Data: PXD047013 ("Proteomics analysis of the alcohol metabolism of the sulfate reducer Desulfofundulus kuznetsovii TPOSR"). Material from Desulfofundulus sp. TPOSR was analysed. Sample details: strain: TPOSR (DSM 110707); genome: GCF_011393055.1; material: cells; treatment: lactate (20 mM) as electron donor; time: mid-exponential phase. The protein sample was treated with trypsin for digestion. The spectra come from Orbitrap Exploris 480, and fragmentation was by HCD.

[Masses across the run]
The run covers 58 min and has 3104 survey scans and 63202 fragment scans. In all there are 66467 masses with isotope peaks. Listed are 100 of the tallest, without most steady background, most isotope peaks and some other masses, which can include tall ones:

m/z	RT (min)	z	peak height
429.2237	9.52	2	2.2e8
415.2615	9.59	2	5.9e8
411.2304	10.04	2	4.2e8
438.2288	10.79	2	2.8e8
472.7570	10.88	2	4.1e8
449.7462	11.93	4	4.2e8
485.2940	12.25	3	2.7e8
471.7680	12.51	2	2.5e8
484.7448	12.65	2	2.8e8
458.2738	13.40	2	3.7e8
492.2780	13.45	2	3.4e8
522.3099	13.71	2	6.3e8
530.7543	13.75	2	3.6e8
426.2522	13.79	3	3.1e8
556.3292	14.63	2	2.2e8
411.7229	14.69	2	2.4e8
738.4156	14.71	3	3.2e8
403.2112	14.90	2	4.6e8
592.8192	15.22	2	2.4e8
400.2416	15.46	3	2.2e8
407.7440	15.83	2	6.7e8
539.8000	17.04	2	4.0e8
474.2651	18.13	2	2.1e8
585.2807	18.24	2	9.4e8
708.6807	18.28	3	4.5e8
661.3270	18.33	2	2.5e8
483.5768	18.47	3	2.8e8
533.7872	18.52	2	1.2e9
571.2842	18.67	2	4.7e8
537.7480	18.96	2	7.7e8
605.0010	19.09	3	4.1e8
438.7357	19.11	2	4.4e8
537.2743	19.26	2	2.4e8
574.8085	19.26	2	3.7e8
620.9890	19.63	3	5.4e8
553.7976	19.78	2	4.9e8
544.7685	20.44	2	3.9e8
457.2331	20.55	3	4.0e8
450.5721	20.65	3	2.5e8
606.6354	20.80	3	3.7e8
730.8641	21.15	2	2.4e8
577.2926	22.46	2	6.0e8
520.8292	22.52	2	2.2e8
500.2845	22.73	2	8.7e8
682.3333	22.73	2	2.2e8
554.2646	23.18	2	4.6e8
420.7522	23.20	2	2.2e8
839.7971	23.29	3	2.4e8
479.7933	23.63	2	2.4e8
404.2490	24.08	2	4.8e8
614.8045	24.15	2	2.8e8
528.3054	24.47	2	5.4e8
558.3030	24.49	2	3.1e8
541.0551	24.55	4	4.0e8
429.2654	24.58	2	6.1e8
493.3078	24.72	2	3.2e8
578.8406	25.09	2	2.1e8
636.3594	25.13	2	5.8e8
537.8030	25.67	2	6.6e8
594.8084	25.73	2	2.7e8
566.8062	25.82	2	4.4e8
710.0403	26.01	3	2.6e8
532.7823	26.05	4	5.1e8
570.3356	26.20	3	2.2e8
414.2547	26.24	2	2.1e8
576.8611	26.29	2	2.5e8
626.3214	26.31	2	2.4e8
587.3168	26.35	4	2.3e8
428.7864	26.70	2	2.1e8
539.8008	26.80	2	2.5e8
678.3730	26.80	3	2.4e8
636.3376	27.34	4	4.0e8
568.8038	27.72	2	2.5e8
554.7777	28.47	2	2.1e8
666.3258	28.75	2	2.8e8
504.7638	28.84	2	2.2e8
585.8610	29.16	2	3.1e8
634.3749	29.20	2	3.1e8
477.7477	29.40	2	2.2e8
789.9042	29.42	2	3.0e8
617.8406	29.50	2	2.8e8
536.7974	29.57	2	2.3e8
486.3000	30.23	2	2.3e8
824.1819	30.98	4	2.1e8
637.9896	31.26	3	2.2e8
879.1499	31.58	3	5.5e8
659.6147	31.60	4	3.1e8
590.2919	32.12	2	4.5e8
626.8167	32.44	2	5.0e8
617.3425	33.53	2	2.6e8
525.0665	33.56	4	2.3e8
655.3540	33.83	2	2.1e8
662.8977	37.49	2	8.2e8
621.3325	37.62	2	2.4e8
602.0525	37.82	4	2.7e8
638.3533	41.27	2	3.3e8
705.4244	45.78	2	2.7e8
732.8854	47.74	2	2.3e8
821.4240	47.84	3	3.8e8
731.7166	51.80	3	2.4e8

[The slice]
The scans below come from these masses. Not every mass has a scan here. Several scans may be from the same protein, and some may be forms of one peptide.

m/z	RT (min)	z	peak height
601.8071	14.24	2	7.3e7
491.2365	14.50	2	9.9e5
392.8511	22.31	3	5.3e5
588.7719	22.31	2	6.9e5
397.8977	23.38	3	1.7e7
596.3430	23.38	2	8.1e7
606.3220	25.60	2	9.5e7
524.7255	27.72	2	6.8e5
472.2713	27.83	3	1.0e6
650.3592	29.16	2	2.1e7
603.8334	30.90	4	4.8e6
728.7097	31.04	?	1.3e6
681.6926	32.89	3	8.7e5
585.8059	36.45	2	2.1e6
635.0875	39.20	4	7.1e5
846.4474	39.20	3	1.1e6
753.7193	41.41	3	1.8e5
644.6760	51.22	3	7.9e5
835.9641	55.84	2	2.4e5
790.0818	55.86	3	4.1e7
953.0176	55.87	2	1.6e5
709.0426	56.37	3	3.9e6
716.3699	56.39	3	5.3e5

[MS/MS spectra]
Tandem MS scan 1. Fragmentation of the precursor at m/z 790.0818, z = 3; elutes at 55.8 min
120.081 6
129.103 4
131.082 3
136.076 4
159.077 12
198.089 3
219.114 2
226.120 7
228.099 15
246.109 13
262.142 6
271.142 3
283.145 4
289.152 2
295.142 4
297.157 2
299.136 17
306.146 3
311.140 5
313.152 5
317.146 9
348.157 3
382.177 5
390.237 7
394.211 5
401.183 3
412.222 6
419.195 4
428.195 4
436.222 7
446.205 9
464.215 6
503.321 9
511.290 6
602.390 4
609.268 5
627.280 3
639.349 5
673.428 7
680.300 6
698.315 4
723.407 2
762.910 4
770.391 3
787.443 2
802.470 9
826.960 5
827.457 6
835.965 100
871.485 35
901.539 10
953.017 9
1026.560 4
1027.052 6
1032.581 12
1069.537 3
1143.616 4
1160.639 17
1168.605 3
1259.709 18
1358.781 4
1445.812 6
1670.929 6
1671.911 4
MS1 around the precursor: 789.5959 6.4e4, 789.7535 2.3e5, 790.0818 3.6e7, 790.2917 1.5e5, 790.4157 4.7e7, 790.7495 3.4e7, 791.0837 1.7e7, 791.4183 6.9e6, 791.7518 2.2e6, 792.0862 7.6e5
Putative peptide: TGSAFYAPGASVVQMVEAVLKDK (prob. 0.99)
From: Malate dehydrogenase (mdh, A0A1M6BJ77, Desulfofundulus thermosubterraneus)
Fragment matches:
835.97,y16²⁺
871.49,y17²⁺
1259.71,y11
1160.64,y10
299.14,b4-H2O
228.10,b3-H2O
246.11,b3
1032.58,y9
159.08,b2
901.54,y8
953.02,y18²⁺
317.15,b4
802.47,y7
503.32,y4
446.21,b5-H2O
226.12,internal APG
390.24,y3
673.43,y6
436.22,a5
827.46,y16-NH3²⁺
120.08,imm. F
1445.81,y13
680.30,b7-H2O
1670.93,y16
464.22,b5
511.29,internal PGASVV
262.14,y2
412.22,internal PGASV
382.18,internal AFY
311.14,internal FY
826.96,y16-H2O²⁺
609.27,b6-H2O
313.15,internal PGAS
136.08,imm. Y
698.32,b7
129.10,y1-H2O
1143.62,y10-NH3
602.39,y5
1358.78,y12
283.15,internal FY-CO
131.08,a2
306.15,internal SAF
627.28,b6
297.16,internal APGA
787.44,y15²⁺
723.41,y13²⁺
219.11,internal AF
289.15,a4

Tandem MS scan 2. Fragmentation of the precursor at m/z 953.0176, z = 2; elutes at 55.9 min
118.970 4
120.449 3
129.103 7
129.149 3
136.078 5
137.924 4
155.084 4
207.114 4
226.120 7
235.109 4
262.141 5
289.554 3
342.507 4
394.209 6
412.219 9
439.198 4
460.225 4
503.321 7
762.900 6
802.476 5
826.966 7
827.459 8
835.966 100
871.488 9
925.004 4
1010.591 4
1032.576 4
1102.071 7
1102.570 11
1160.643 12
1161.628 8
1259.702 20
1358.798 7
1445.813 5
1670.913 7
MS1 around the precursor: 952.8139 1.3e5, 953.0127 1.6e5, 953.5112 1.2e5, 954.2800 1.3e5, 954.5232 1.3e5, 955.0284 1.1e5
Relative to scan 1, the neutral mass is about 463.20 Da lighter. Recurring here: scan 1's y9, y10, y11, y12, y13, y16, y16²⁺ and y17²⁺. Moved by the same mass: that scan's b7 to 235.11 (b2 here).
Putative peptide: YAPGASVVQMVEAVLKDK (prob. 0.99)
From: Malate dehydrogenase (mdh, A0A1M6BJ77, Desulfofundulus thermosubterraneus)
Fragment matches:
835.97,y16²⁺
1259.70,y11
1160.64,y10
412.22,internal PGASV
871.49,y17²⁺
827.46,y16-NH3²⁺
1358.80,y12
503.32,y4
129.10,y1-H2O
1670.91,y16
226.12,internal APG
826.97,y16-H2O²⁺
136.08,imm. Y
1445.81,y13
802.48,y7
262.14,y2
1032.58,y9
235.11,b2
207.11,a2
460.23,b5
155.08,internal PG

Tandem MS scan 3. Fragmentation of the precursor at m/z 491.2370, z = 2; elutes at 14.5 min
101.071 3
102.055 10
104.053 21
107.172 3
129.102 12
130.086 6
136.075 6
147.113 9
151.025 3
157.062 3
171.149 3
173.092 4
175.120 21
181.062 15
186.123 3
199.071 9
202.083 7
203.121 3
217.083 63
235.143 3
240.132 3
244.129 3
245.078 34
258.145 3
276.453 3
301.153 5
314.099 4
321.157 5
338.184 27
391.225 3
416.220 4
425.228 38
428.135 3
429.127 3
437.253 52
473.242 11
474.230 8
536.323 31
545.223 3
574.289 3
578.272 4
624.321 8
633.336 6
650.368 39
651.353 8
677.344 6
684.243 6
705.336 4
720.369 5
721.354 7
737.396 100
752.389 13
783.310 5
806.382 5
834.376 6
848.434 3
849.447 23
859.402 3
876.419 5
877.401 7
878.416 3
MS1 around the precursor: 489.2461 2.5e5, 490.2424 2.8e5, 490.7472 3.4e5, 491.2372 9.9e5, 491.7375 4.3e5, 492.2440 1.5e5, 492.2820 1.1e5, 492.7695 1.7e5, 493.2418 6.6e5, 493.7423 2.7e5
Putative peptide: DESNVVYR (prob. 0.99)
From: Homoserine kinase (thrB, A0A1M6MCP8, Desulfofundulus thermosubterraneus)
Fragment matches:
737.40,y6
217.08,a2
437.25,y3
650.37,y5
245.08,b2
536.32,y4
338.18,y2
175.12,y1
102.06,imm. E
202.08,internal SN
633.34,y5-NH3
136.08,imm. Y
720.37,y6-NH3
301.15,internal SNV
321.16,y2-NH3
314.10,b3-H2O
848.43,y7-H2O
545.22,b5
429.13,b4-NH3

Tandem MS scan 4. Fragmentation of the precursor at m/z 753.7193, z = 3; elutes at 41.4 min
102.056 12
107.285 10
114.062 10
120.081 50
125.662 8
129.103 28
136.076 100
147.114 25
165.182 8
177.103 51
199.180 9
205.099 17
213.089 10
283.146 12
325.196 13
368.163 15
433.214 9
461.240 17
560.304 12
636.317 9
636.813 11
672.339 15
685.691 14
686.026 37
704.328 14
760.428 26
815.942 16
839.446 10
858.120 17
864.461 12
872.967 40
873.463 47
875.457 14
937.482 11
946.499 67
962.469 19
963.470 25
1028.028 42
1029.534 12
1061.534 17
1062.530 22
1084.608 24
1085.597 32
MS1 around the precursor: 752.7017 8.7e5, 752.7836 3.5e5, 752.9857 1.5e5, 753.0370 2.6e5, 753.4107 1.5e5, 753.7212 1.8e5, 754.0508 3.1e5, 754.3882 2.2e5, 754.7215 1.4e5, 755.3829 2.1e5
Putative peptide: GFYFDEDRKLLDSLVGAS(fo)AK (prob. 0.35)
From: 4Fe-4S dicluster domain-containing protein (GFC01_10160, A0A6N7ISX6, Desulfofundulus thermobenzoicus), if the peptide is right
Fragment matches:
136.08,imm. Y
946.50,y17²⁺
177.10,a2
120.08,imm. F
873.46,y16²⁺ iso1
1028.03,y18²⁺
872.97,y16²⁺
129.10,y1-H2O
760.43,y8
147.11,y1
1084.61,y11-NH3
461.24,y5
205.10,b2
368.16,b3
685.69,y18³⁺
875.46,y9
864.46,y16-NH3²⁺
102.06,imm. E
560.30,y6
937.48,y17-H2O²⁺
636.81,b10²⁺ iso1
636.32,b10²⁺

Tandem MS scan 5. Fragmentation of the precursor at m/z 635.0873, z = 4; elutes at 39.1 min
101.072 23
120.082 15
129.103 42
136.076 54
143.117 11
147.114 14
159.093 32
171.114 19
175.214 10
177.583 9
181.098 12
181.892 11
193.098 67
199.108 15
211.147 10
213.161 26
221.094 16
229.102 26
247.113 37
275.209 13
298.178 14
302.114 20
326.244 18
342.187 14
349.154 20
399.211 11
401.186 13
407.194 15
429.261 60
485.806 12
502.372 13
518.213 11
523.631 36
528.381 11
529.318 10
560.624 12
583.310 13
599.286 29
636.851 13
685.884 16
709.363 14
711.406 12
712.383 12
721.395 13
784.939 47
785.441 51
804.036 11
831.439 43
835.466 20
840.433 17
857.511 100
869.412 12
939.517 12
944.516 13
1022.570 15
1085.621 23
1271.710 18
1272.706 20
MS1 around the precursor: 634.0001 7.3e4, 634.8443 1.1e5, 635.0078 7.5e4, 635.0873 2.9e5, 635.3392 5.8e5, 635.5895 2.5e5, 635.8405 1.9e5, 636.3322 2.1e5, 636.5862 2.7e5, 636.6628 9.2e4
Putative peptide: GYQWYGLTPTVWDIPEEVKKK (prob. 0.99)
From: a variant or close relative of 4Fe-4S dicluster domain-containing protein (GFC01_10160, A0A6N7ISX6, Desulfofundulus thermobenzoicus)
Fragment matches:
857.51,y7
193.10,a2
429.26,y7²⁺
136.08,imm. Y
785.44,y13²⁺ iso1
784.94,y13²⁺
129.10,y1-H2O
523.63,y13³⁺
159.09,imm. W
599.29,internal PTVWD
1085.62,y9
101.07,imm. Q
349.15,b3
302.11,internal WD
1272.71,y10 iso1
835.47,y14²⁺
171.11,internal GL
1271.71,y10
221.09,b2
685.88,y11²⁺
199.11,internal TP
298.18,internal PTV
147.11,y1
275.21,y2
502.37,y4
583.31,internal PEEVK
401.19,internal VWD
485.81,y8²⁺
181.10,internal TP-H2O
711.41,internal PEEVKK
518.21,b4-NH3
143.12,internal GL-CO
211.15,y5³⁺

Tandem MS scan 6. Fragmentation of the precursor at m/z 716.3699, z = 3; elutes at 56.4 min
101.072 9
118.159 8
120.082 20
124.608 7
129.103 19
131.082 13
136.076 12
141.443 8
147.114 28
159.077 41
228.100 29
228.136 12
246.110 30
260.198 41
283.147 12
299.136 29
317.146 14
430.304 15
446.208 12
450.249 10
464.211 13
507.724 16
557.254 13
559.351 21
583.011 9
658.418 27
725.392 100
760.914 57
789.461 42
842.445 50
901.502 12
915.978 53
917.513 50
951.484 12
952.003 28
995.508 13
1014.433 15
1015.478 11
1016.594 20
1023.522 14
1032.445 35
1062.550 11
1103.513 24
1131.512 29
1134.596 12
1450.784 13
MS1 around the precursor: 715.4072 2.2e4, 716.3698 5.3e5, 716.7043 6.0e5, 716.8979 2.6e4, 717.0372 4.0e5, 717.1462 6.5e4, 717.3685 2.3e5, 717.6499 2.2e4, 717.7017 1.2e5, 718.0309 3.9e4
Putative peptide: unidentified

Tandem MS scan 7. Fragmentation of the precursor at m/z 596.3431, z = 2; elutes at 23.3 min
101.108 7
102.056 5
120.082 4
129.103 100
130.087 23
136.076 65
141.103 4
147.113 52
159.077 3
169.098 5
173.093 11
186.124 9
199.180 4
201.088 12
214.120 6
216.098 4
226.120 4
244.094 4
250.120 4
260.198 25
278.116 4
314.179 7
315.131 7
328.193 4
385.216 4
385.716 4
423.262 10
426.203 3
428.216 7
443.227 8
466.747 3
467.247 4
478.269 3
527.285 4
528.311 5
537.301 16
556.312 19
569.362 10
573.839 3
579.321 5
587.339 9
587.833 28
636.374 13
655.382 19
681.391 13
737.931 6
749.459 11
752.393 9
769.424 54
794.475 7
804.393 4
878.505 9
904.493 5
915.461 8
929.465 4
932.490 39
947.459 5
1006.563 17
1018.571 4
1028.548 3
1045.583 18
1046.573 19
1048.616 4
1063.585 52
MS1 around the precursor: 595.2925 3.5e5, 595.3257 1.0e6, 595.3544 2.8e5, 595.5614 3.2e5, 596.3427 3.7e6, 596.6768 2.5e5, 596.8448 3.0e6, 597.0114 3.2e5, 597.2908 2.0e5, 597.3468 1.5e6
Putative peptide: KGGAEIVNYLK (prob. 0.99)
From: Malate dehydrogenase (mdh, A0A1M6BJ77, Desulfofundulus thermosubterraneus)
Fragment matches:
129.10,y1-H2O
136.08,imm. Y
769.42,b8
1063.59,y10
147.11,y1
932.49,b9
587.83,prec-NH3²⁺
260.20,y2
130.09,y1-NH3
655.38,b7
556.31,b6
1006.56,y9
537.30,y4
636.37,y5
201.09,internal AE
749.46,y6
173.09,internal AE-CO
423.26,y3
878.51,y7
186.12,b2
587.34,prec-H2O²⁺
752.39,b8-NH3
443.23,b5
915.46,b9-NH3
101.11,a1
315.13,internal GGAE
214.12,internal VN
904.49,a9
102.06,imm. E
169.10,b2-NH3
278.12,internal NY
385.22,b8²⁺
467.25,b9²⁺ iso1
226.12,b3-NH3
250.12,internal NY-CO
328.19,b7²⁺
426.20,b5-NH3
466.75,b9²⁺
1028.55,b10-NH3

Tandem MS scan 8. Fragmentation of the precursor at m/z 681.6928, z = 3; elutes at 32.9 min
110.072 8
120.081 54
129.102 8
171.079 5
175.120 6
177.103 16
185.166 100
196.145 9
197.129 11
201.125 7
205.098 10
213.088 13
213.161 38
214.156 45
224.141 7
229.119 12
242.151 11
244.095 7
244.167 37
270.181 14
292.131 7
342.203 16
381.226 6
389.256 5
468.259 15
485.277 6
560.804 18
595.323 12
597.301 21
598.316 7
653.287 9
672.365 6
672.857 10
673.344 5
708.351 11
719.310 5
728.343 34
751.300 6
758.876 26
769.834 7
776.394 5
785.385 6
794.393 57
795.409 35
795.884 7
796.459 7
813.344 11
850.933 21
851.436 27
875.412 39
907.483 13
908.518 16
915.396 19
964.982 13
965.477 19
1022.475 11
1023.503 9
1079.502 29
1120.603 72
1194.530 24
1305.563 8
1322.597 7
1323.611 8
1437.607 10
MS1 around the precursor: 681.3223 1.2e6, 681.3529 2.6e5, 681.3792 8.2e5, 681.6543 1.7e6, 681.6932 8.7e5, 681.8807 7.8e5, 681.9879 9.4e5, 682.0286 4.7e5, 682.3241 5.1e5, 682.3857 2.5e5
Putative peptide: LDLLATAMEDRLHQPYR picked at isotope +1 (prob. 0.99)
From: Homoserine kinase (thrB, A0A1M6MCP8, Desulfofundulus thermosubterraneus)
Fragment matches:
794.39,y13²⁺
795.41,b14-H2O²⁺
851.44,y14²⁺ iso1
758.88,y12²⁺
850.93,y14²⁺
965.48,y16²⁺ iso1
342.20,b3
907.48,y15²⁺
964.98,y16²⁺
229.12,b2
708.35,y11²⁺
110.07,imm. H
201.13,a2
175.12,y1
485.28,y7²⁺
785.39,y13-H2O²⁺

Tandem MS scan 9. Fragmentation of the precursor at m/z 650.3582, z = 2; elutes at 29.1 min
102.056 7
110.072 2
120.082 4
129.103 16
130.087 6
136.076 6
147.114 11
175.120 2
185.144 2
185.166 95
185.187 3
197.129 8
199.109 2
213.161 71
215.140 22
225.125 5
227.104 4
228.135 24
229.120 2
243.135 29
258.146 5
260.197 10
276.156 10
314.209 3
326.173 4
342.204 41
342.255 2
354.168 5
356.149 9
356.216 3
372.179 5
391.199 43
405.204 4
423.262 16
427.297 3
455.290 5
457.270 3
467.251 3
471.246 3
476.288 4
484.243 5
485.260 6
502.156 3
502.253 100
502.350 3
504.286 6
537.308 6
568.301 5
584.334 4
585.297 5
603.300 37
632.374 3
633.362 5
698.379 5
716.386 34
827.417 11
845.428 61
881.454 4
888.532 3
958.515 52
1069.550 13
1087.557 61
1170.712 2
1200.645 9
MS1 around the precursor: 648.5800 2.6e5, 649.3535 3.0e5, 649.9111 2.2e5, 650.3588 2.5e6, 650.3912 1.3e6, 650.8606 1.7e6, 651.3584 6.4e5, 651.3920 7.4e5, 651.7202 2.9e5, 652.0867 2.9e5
Putative peptide: VLEIELTPEEK (prob. 0.99)
From: Malate dehydrogenase (mdh, A0A1M6BJ77, Desulfofundulus thermosubterraneus)
Fragment matches:
502.25,y4
185.17,a2
213.16,b2
845.43,y7
1087.56,y9
958.52,y8
342.20,b3
603.30,y5
716.39,y6
243.14,internal LE
215.14,internal LT
129.10,y1-H2O
1069.55,y9-H2O
827.42,y7-H2O
147.11,y1
276.16,y2
356.15,internal PEE
1200.65,y10
197.13,internal LT-H2O
102.06,imm. E
130.09,y1-NH3
485.26,internal LEIE
484.24,y4-H2O
372.18,internal EIE
258.15,y2-H2O
698.38,y6-H2O
354.17,internal EIE-H2O
585.30,y5-H2O
455.29,b4
225.13,internal LE-H2O
405.20,y3
584.33,b5
227.10,internal PE
457.27,internal IELT
471.25,y8-NH3²⁺
314.21,a3
199.11,internal TP

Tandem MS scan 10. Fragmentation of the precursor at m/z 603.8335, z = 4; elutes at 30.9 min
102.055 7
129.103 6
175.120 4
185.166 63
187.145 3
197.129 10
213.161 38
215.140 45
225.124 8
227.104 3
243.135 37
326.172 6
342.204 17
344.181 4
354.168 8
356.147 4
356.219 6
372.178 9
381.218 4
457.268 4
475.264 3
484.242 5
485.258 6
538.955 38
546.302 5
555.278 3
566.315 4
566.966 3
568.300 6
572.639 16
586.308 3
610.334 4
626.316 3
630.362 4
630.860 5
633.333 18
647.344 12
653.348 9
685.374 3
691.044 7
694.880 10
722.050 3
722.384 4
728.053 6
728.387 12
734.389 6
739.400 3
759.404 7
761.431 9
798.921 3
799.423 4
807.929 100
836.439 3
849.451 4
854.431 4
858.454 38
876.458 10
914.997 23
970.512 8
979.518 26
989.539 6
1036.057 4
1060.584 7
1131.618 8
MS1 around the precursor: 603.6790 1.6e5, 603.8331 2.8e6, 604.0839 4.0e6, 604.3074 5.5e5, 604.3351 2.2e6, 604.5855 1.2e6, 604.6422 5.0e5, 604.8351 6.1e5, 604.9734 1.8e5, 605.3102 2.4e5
Putative peptide: VLEIELTPEEKAALDKSANSVR (prob. 0.99)
From: Malate dehydrogenase (mdh, A0A1M6BJ77, Desulfofundulus thermosubterraneus)
Fragment matches:
807.93,y15²⁺
185.17,a2
215.14,internal LT
213.16,b2
858.45,y16²⁺
538.96,y15³⁺
243.14,internal LE
979.52,y18²⁺
915.00,y17²⁺
633.33,y6
342.20,b3
572.64,y16³⁺
197.13,internal LT-H2O
694.88,y13²⁺
876.46,y8
372.18,internal EIE
653.35,y18³⁺
761.43,y7
354.17,internal EIE-H2O
225.12,internal LE-H2O
1131.62,y11
970.51,y18-H2O²⁺
1060.58,y10
691.04,y19³⁺
102.06,imm. E
759.40,y14²⁺
356.22,internal LEI
326.17,internal ELT-H2O
989.54,y9
546.30,y5
630.86,y12²⁺ iso1
484.24,internal PEEK
630.36,y12²⁺
799.42,y15-NH3²⁺
344.18,internal ELT
566.32,y11²⁺
381.22,y7²⁺
175.12,y1
457.27,internal IELT
356.15,internal PEE
1036.06,y19²⁺
610.33,y17³⁺
849.45,y16-H2O²⁺
626.32,internal PEEKAA
798.92,y15-H2O²⁺
475.26,y4
187.15,internal LT-CO
555.28,internal PEEKA
227.10,internal PE

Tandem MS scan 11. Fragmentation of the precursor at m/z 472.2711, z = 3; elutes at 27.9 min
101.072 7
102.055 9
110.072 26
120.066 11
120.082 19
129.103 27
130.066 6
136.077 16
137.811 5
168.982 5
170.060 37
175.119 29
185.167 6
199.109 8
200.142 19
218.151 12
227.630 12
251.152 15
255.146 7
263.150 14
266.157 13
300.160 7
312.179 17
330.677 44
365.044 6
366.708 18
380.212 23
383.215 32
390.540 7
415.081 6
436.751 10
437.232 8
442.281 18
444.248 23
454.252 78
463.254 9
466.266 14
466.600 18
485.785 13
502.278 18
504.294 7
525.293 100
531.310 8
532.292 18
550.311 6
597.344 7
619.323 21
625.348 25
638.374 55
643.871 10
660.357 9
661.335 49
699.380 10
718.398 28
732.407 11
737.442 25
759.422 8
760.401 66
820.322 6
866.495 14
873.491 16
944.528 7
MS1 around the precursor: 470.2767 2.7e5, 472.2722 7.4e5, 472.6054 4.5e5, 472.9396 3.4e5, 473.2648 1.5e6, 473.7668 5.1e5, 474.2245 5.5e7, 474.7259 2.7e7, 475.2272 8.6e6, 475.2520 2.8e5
Putative peptide: QGLLHEVLAAAHR (prob. 0.99)
From: ABC-2 type transport system ATP-binding protein (SAMN02745219_00204, A0A1M6AMH7, Desulfofundulus thermosubterraneus)
Fragment matches:
525.29,y5
454.25,y4
760.40,b7-NH3
638.37,y6
661.34,b6-NH3
330.68,b6-H2O²⁺
383.22,y3
175.12,y1
110.07,imm. H
737.44,y7
380.21,b7-H2O²⁺
466.60,prec-H2O³⁺ iso1
502.28,y9²⁺
532.29,b5-NH3
312.18,y2
873.49,b8-NH3
251.15,internal LH
263.15,y5²⁺
466.27,prec-H2O³⁺
866.50,y8
266.16,b5-H2O²⁺
227.63,y4²⁺
643.87,y12²⁺
436.75,b8-H2O²⁺
102.06,imm. E
759.42,b7-H2O
531.31,b5-H2O
437.23,y4-NH3
101.07,a1
944.53,b9-NH3
550.31,y10-NH3²⁺

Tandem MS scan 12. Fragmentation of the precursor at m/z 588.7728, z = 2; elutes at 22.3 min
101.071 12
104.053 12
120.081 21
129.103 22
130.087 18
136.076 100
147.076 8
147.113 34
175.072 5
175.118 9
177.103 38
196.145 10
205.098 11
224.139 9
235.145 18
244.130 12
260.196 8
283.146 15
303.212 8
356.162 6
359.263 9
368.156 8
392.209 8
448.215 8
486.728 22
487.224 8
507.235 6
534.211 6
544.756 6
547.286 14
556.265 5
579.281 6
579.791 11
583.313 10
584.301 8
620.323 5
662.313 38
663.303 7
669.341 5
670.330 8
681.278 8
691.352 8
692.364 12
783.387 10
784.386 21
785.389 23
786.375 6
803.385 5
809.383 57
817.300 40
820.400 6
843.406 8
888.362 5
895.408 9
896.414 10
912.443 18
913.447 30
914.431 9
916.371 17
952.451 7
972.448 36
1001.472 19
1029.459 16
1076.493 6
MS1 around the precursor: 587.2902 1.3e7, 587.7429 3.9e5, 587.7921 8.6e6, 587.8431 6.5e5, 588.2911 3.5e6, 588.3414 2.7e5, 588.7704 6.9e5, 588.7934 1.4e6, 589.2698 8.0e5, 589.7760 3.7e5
Putative peptide: GFYFDEDRK (prob. 0.99)
From: 4Fe-4S dicluster domain-containing protein (GFC01_10160, A0A6N7ISX6, Desulfofundulus thermobenzoicus)
Fragment matches:
136.08,imm. Y
809.38,y6
177.10,a2
662.31,y5
972.45,y7
147.11,y1
486.73,y7²⁺
129.10,y1-H2O
120.08,imm. F
130.09,y1-NH3
547.29,y4
205.10,b2
303.21,y2

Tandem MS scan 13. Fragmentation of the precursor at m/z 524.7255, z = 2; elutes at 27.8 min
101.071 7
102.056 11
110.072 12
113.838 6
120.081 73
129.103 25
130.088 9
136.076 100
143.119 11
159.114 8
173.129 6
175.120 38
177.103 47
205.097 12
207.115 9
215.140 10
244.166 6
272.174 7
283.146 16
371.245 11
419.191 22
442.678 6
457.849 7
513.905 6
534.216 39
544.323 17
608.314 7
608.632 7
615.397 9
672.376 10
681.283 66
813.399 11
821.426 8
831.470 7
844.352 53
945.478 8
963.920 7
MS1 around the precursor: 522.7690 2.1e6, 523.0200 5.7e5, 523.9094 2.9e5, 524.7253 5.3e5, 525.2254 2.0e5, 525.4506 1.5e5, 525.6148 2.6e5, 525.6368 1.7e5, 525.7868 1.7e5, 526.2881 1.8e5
Compared with scan 12, this peptide measures about 128.09 Da lighter. Shared peaks include that scan's b2. Shifted by that mass: scan 12's y2 to 175.12 (y1 here), y4 to 419.19 (y3 here), y5 to 534.22 (y4 here), y6 to 681.28 (y5 here), y7 to 844.35 (y6 here).
Putative peptide: GFYFDEDR (prob. 0.90)
From: 4Fe-4S dicluster domain-containing protein (GFC01_10160, A0A6N7ISX6, Desulfofundulus thermobenzoicus)
Fragment matches:
136.08,imm. Y
120.08,imm. F
681.28,y5
844.35,y6
177.10,a2
534.22,y4
175.12,y1
419.19,y3
205.10,b2
102.06,imm. E

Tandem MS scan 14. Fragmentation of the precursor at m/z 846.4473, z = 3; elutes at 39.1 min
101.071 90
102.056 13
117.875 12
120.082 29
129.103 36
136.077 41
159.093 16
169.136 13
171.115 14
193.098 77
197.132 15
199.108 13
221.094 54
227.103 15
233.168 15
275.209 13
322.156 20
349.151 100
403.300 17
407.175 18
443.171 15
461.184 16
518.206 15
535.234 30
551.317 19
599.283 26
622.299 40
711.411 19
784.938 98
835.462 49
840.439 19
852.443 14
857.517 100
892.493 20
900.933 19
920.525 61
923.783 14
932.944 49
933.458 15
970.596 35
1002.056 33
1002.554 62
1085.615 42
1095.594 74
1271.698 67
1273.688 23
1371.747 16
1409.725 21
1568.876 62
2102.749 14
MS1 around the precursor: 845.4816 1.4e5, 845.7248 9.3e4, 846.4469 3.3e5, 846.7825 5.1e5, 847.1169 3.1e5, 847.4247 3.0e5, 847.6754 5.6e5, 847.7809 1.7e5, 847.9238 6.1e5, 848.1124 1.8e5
The same neutral mass as scan 5, in a different charge state and at about the same time. Recurring here: that scan's b2, b3, y2, y7, y9, y10, y13²⁺ and y14²⁺.
Putative peptide: GYQWYGLTPTVWDIPEEVKKK (prob. 0.99)
From: a variant or close relative of 4Fe-4S dicluster domain-containing protein (GFC01_10160, A0A6N7ISX6, Desulfofundulus thermobenzoicus)
Fragment matches:
349.15,b3
857.52,y7
784.94,y13²⁺
101.07,imm. Q
193.10,a2
1271.70,y10
1568.88,y13
1002.55,y17²⁺ iso1
920.53,y16²⁺
221.09,b2
835.46,y14²⁺
1085.62,y9
136.08,imm. Y
129.10,y1-H2O
970.60,y8
1002.06,y17²⁺
535.23,b4
599.28,internal PTVWD
840.44,prec-H2O³⁺
407.18,internal WYG
403.30,y3
159.09,imm. W
227.10,internal PE
518.21,b4-NH3
171.12,internal GL
102.06,imm. E
199.11,internal TP
275.21,y2

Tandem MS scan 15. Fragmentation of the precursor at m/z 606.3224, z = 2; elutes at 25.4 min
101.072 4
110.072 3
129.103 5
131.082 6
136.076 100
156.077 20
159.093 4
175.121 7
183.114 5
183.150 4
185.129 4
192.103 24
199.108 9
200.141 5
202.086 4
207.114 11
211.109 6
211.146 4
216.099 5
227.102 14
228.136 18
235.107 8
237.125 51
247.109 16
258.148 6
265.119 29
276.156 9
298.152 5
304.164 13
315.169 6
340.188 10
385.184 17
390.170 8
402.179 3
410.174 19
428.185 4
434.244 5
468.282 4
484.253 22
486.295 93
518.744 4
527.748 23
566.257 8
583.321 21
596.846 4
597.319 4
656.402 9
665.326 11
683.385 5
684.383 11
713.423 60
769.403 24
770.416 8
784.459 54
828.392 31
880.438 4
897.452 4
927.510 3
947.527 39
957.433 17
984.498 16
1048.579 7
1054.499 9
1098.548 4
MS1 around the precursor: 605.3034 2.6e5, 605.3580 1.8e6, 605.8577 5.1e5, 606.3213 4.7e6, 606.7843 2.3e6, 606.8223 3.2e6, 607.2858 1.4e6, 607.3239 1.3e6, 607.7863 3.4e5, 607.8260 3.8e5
Putative peptide: YTYAGGIPIEK (prob. 0.99)
From: Malate dehydrogenase (mdh, A0A1M6BJ77, Desulfofundulus thermosubterraneus)
Fragment matches:
136.08,imm. Y
486.30,y4
713.42,y7
784.46,y8
237.13,a2
947.53,y9
265.12,b2
410.17,b3-H2O
228.14,internal GGI
247.11,b2-H2O
207.11,internal YA-CO
340.19,internal PIE
656.40,y6
276.16,y2
235.11,internal YA
1048.58,y10
258.15,y2-H2O
129.10,y1-H2O
428.19,b3
183.15,internal IP-CO
597.32,prec-H2O²⁺
211.15,internal IP
468.28,y4-H2O
Probable co-eluting peptide: SAPEYVFDER, charge 2, m/z 606.78; its peaks: y1 175.12, y2 304.16, y4 566.26, y5 665.33, y6 828.39, y7 957.43

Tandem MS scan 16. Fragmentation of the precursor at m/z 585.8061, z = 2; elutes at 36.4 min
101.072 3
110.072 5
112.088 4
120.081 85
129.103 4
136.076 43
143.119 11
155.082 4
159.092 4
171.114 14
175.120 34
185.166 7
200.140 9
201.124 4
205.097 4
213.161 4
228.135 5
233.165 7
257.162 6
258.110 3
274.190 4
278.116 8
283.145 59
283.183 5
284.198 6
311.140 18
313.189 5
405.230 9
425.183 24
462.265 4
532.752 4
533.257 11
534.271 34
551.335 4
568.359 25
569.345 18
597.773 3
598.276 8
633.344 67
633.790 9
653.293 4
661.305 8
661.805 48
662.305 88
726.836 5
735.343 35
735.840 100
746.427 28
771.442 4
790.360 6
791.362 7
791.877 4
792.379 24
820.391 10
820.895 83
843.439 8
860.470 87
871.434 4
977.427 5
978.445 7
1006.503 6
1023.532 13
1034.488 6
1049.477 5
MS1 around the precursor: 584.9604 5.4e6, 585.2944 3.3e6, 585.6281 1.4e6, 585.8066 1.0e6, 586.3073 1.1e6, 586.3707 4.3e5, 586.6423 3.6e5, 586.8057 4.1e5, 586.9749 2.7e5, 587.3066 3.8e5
Putative peptide: FYNIVEMVR (prob. 0.99)
From: Homoserine kinase (thrB, A0A1M6MCP8, Desulfofundulus thermosubterraneus)
Fragment matches:
860.47,y7
120.08,imm. F
633.34,y5
283.15,a2
136.08,imm. Y
175.12,y1
534.27,y4
746.43,y6
425.18,b3
311.14,b2
1023.53,y8
200.14,internal NI-CO
405.23,y3
278.12,internal YN
843.44,y7-NH3
185.17,internal IV-CO
257.16,y2-NH3
1006.50,y8-NH3
228.14,internal NI
274.19,y2
112.09,imm. R-NH3
213.16,internal IV

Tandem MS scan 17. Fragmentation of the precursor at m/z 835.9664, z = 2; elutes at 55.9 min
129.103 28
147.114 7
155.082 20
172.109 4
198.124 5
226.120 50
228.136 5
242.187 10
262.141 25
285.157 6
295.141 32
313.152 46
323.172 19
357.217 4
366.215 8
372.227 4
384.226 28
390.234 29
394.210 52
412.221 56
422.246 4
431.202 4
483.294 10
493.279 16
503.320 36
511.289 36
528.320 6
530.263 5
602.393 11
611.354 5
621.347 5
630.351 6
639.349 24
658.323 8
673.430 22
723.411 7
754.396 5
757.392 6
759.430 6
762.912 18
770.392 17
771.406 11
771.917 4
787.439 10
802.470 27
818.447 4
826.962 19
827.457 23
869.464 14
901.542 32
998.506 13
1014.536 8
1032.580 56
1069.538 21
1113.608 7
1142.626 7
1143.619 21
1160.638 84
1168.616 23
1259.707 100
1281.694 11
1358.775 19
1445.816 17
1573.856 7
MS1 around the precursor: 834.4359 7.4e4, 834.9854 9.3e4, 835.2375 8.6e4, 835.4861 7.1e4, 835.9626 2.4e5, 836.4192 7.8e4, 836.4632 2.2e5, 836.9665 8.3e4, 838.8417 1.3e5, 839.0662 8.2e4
Against scan 2, the neutral mass is about 234.10 Da lighter. The peaks in common include that scan's y2, y4, y7, y9, y10, y11, y12 and y13. Moved by the same mass: scan 2's b5 to 226.12 (b3 here).
Putative peptide: PGASVVQMVEAVLKDK (prob. 0.99)
From: Malate dehydrogenase (mdh, A0A1M6BJ77, Desulfofundulus thermosubterraneus)
Fragment matches:
1259.71,y11
1160.64,y10
412.22,b5
1032.58,y9
394.21,b5-H2O
226.12,b3
313.15,b4
511.29,b6
503.32,y4
295.14,b4-H2O
901.54,y8
390.23,y3
384.23,a5
129.10,y1-H2O
802.47,y7
262.14,y2
639.35,b7
827.46,prec-NH3²⁺
1168.62,b12
673.43,y6
1069.54,b11
1143.62,y10-NH3
155.08,b2
1358.78,y12
826.96,prec-H2O²⁺
762.91,b15²⁺
1445.82,y13
770.39,b8
493.28,b6-H2O
869.46,b9
998.51,b10
1281.69,b13
602.39,y5
787.44,y15²⁺
242.19,internal LK
483.29,a6
1573.86,y15
147.11,y1
1142.63,y10-H2O
723.41,y13²⁺
285.16,a4
630.35,y11²⁺
754.40,b15-NH3²⁺
228.14,internal VQ
198.12,a3
611.35,a7
357.22,internal LKD
372.23,y3-H2O

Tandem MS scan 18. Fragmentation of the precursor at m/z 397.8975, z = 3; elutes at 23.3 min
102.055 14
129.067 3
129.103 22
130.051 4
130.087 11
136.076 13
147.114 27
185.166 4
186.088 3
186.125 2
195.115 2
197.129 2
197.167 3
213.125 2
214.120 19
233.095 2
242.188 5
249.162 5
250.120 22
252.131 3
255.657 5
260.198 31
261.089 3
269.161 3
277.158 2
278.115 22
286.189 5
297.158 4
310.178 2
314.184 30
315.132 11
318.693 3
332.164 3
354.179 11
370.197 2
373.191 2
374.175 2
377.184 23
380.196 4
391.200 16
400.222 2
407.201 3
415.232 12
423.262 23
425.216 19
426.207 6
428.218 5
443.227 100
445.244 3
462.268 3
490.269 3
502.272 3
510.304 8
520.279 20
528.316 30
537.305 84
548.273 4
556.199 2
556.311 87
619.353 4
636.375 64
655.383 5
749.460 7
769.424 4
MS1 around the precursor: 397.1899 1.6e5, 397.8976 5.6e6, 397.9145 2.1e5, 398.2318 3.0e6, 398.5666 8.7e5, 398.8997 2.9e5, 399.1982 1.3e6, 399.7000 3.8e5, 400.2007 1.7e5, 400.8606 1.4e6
The same neutral mass as scan 7, at another charge and at about the same time. Shared peaks include scan 7's b7, b8, y1, y2, y3, y4, y5 and y6.
Putative peptide: KGGAEIVNYLK (prob. 0.99)
From: Malate dehydrogenase (mdh, A0A1M6BJ77, Desulfofundulus thermosubterraneus)
Fragment matches:
443.23,b5
556.31,b6
537.31,y4
636.38,y5
260.20,y2
528.32,a6
314.18,b4
147.11,y1
423.26,y3
377.18,internal VNY
278.12,internal NY
129.10,y1-H2O
250.12,internal NY-CO
520.28,y4-NH3
214.12,internal VN
425.22,b5-H2O
391.20,internal NYL
102.06,imm. E
136.08,imm. Y
415.23,a5
315.13,internal GGAE
130.09,y1-NH3
749.46,y6
249.16,internal YL-CO
286.19,a4
655.38,b7
242.19,y2-H2O
619.35,y5-NH3
297.16,b4-NH3
769.42,b8
490.27,internal IVNY
186.09,internal GGA
129.07,internal GA
318.69,y5²⁺
277.16,internal YL
310.18,y5-NH3²⁺
186.13,b2

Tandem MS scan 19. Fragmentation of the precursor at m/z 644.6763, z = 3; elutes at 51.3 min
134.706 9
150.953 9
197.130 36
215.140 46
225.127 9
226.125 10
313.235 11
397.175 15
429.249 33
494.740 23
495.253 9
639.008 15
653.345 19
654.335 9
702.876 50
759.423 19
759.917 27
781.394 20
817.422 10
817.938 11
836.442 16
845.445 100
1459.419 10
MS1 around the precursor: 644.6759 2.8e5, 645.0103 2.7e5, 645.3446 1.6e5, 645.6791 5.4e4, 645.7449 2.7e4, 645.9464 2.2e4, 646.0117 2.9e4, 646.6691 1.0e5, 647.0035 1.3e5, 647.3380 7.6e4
Putative peptide: ELGDIVLIDVVEGIPQGK with a calcium ion in place of two protons (+37.947 Da) (unlocalised) (prob. 0.40)
From: Malate dehydrogenase (mdh, A0A1M6BJ77, Desulfofundulus thermosubterraneus), if the peptide is right
Fragment matches:
845.45,y16²⁺
702.88,y13²⁺
215.14,a2
429.25,y4
653.35,y12²⁺
759.42,y14²⁺
836.44,y16-H2O²⁺
397.18,b4-H2O
639.01,prec-NH3³⁺
225.13,b2-H2O

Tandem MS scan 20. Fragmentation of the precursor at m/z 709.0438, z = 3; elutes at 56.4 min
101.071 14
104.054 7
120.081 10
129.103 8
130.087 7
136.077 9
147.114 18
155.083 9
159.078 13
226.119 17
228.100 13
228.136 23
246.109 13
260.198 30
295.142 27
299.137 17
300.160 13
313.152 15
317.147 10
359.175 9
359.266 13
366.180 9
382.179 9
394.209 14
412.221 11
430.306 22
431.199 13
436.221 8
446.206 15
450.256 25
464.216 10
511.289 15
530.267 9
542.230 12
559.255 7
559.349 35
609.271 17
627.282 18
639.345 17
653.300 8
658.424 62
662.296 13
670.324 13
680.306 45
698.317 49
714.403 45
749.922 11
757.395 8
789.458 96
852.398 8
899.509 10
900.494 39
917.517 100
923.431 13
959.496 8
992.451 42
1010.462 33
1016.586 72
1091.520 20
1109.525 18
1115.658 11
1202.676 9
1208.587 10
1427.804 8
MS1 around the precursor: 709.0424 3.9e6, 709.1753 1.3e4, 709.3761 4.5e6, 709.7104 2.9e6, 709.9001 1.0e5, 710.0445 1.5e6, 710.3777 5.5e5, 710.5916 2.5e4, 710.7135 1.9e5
Relative to scan 1, the neutral mass is about 243.11 Da lighter. Recurring here: scan 1's b2, b3, b4, b5, b6 and b7. Shifted by that mass: that scan's y5 to 359.27 (y3 here), y6 to 430.31 (y4 here), y7 to 559.35 (y5 here), y8 to 658.42 (y6 here), y9 to 789.46 (y7 here).
Putative peptide: TGSAFYAPGASVVQMVEAVLK (prob. 0.99)
From: Malate dehydrogenase (mdh, A0A1M6BJ77, Desulfofundulus thermosubterraneus)
Fragment matches:
917.52,y8
789.46,y7
1016.59,y9
658.42,y6
698.32,b7
714.40,y14²⁺
680.31,b7-H2O
992.45,b11-H2O
900.49,y8-NH3
559.35,y5
1010.46,b11
260.20,y2
450.26,y8-H2O²⁺
228.14,internal VQ
430.31,y4
1091.52,b12-H2O
1109.53,b12
147.11,y1
627.28,b6
609.27,b6-H2O
299.14,b4-H2O
226.12,internal APG
511.29,internal PGASVV
446.21,b5-H2O
313.15,internal PGAS
101.07,imm. Q
359.27,y3
431.20,internal MVEA
159.08,b2
923.43,b10
228.10,b3-H2O
246.11,b3
670.32,a7
1115.66,y10
749.92,y15²⁺
412.22,internal PGASV
317.15,b4
120.08,imm. F
464.22,b5
899.51,y8-H2O
136.08,imm. Y
155.08,internal PG
359.18,internal VQM
1202.68,y11
382.18,internal AFY
852.40,b9
129.10,y1-H2O
436.22,a5
1427.80,y14
130.09,y1-NH3
104.05,imm. M

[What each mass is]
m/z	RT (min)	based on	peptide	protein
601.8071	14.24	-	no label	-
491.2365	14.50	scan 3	DESNVVYR	thrB
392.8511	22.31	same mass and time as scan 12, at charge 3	GFYFDEDRK	4Fe-4S dicluster domain-containing protein (A0A6N7ISX6)
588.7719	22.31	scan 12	GFYFDEDRK	4Fe-4S dicluster domain-containing protein (A0A6N7ISX6)
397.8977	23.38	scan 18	KGGAEIVNYLK	mdh
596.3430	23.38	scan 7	KGGAEIVNYLK	mdh
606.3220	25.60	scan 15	YTYAGGIPIEK	mdh
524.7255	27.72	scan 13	GFYFDEDR	4Fe-4S dicluster domain-containing protein (A0A6N7ISX6)
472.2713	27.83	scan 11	QGLLHEVLAAAHR	ABC-2 type transport system ATP-binding protein (A0A1M6AMH7)
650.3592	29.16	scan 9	VLEIELTPEEK	mdh
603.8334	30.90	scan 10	VLEIELTPEEKAALDKSANSVR	mdh
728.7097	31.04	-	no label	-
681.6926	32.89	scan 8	LDLLATAMEDRLHQPYR picked at isotope +1	thrB
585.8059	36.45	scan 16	FYNIVEMVR	thrB
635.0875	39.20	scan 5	GYQWYGLTPTVWDIPEEVKKK	a variant or close relative of 4Fe-4S dicluster domain-containing protein (A0A6N7ISX6)
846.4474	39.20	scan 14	GYQWYGLTPTVWDIPEEVKKK	a variant or close relative of 4Fe-4S dicluster domain-containing protein (A0A6N7ISX6)
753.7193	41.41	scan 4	GFYFDEDRKLLDSLVGAS(fo)AK (only a guess)	4Fe-4S dicluster domain-containing protein (A0A6N7ISX6), if the peptide is right
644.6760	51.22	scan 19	ELGDIVLIDVVEGIPQGK with a calcium ion in place of two protons (+37.947 Da); the site is not settled (only a guess)	mdh, if the peptide is right
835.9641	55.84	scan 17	PGASVVQMVEAVLKDK	mdh
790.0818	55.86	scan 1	TGSAFYAPGASVVQMVEAVLKDK	mdh
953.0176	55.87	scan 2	YAPGASVVQMVEAVLKDK	mdh
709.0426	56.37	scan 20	TGSAFYAPGASVVQMVEAVLK	mdh
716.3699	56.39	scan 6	no label	-

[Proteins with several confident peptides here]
- Scans 1, 2, 7, 9, 10, 15, 17, 18 and 20: 8 peptides of Malate dehydrogenase (mdh, A0A1M6BJ77, Desulfofundulus thermosubterraneus). These scans cover residues 186-196, 212-245 and 280-301 of its 310 residues. Scan 19 may belong here too.
- Scans 3, 8 and 16: 3 peptides of Homoserine kinase (thrB, A0A1M6MCP8, Desulfofundulus thermosubterraneus). These scans cover residues 26-34, 54-61 and 209-225 of its 304 residues.
- Scans 5, 12, 13 and 14: 3 peptides of 4Fe-4S dicluster domain-containing protein (GFC01_10160, A0A6N7ISX6, Desulfofundulus thermobenzoicus) or of its close relatives. Scan 4 may belong here too.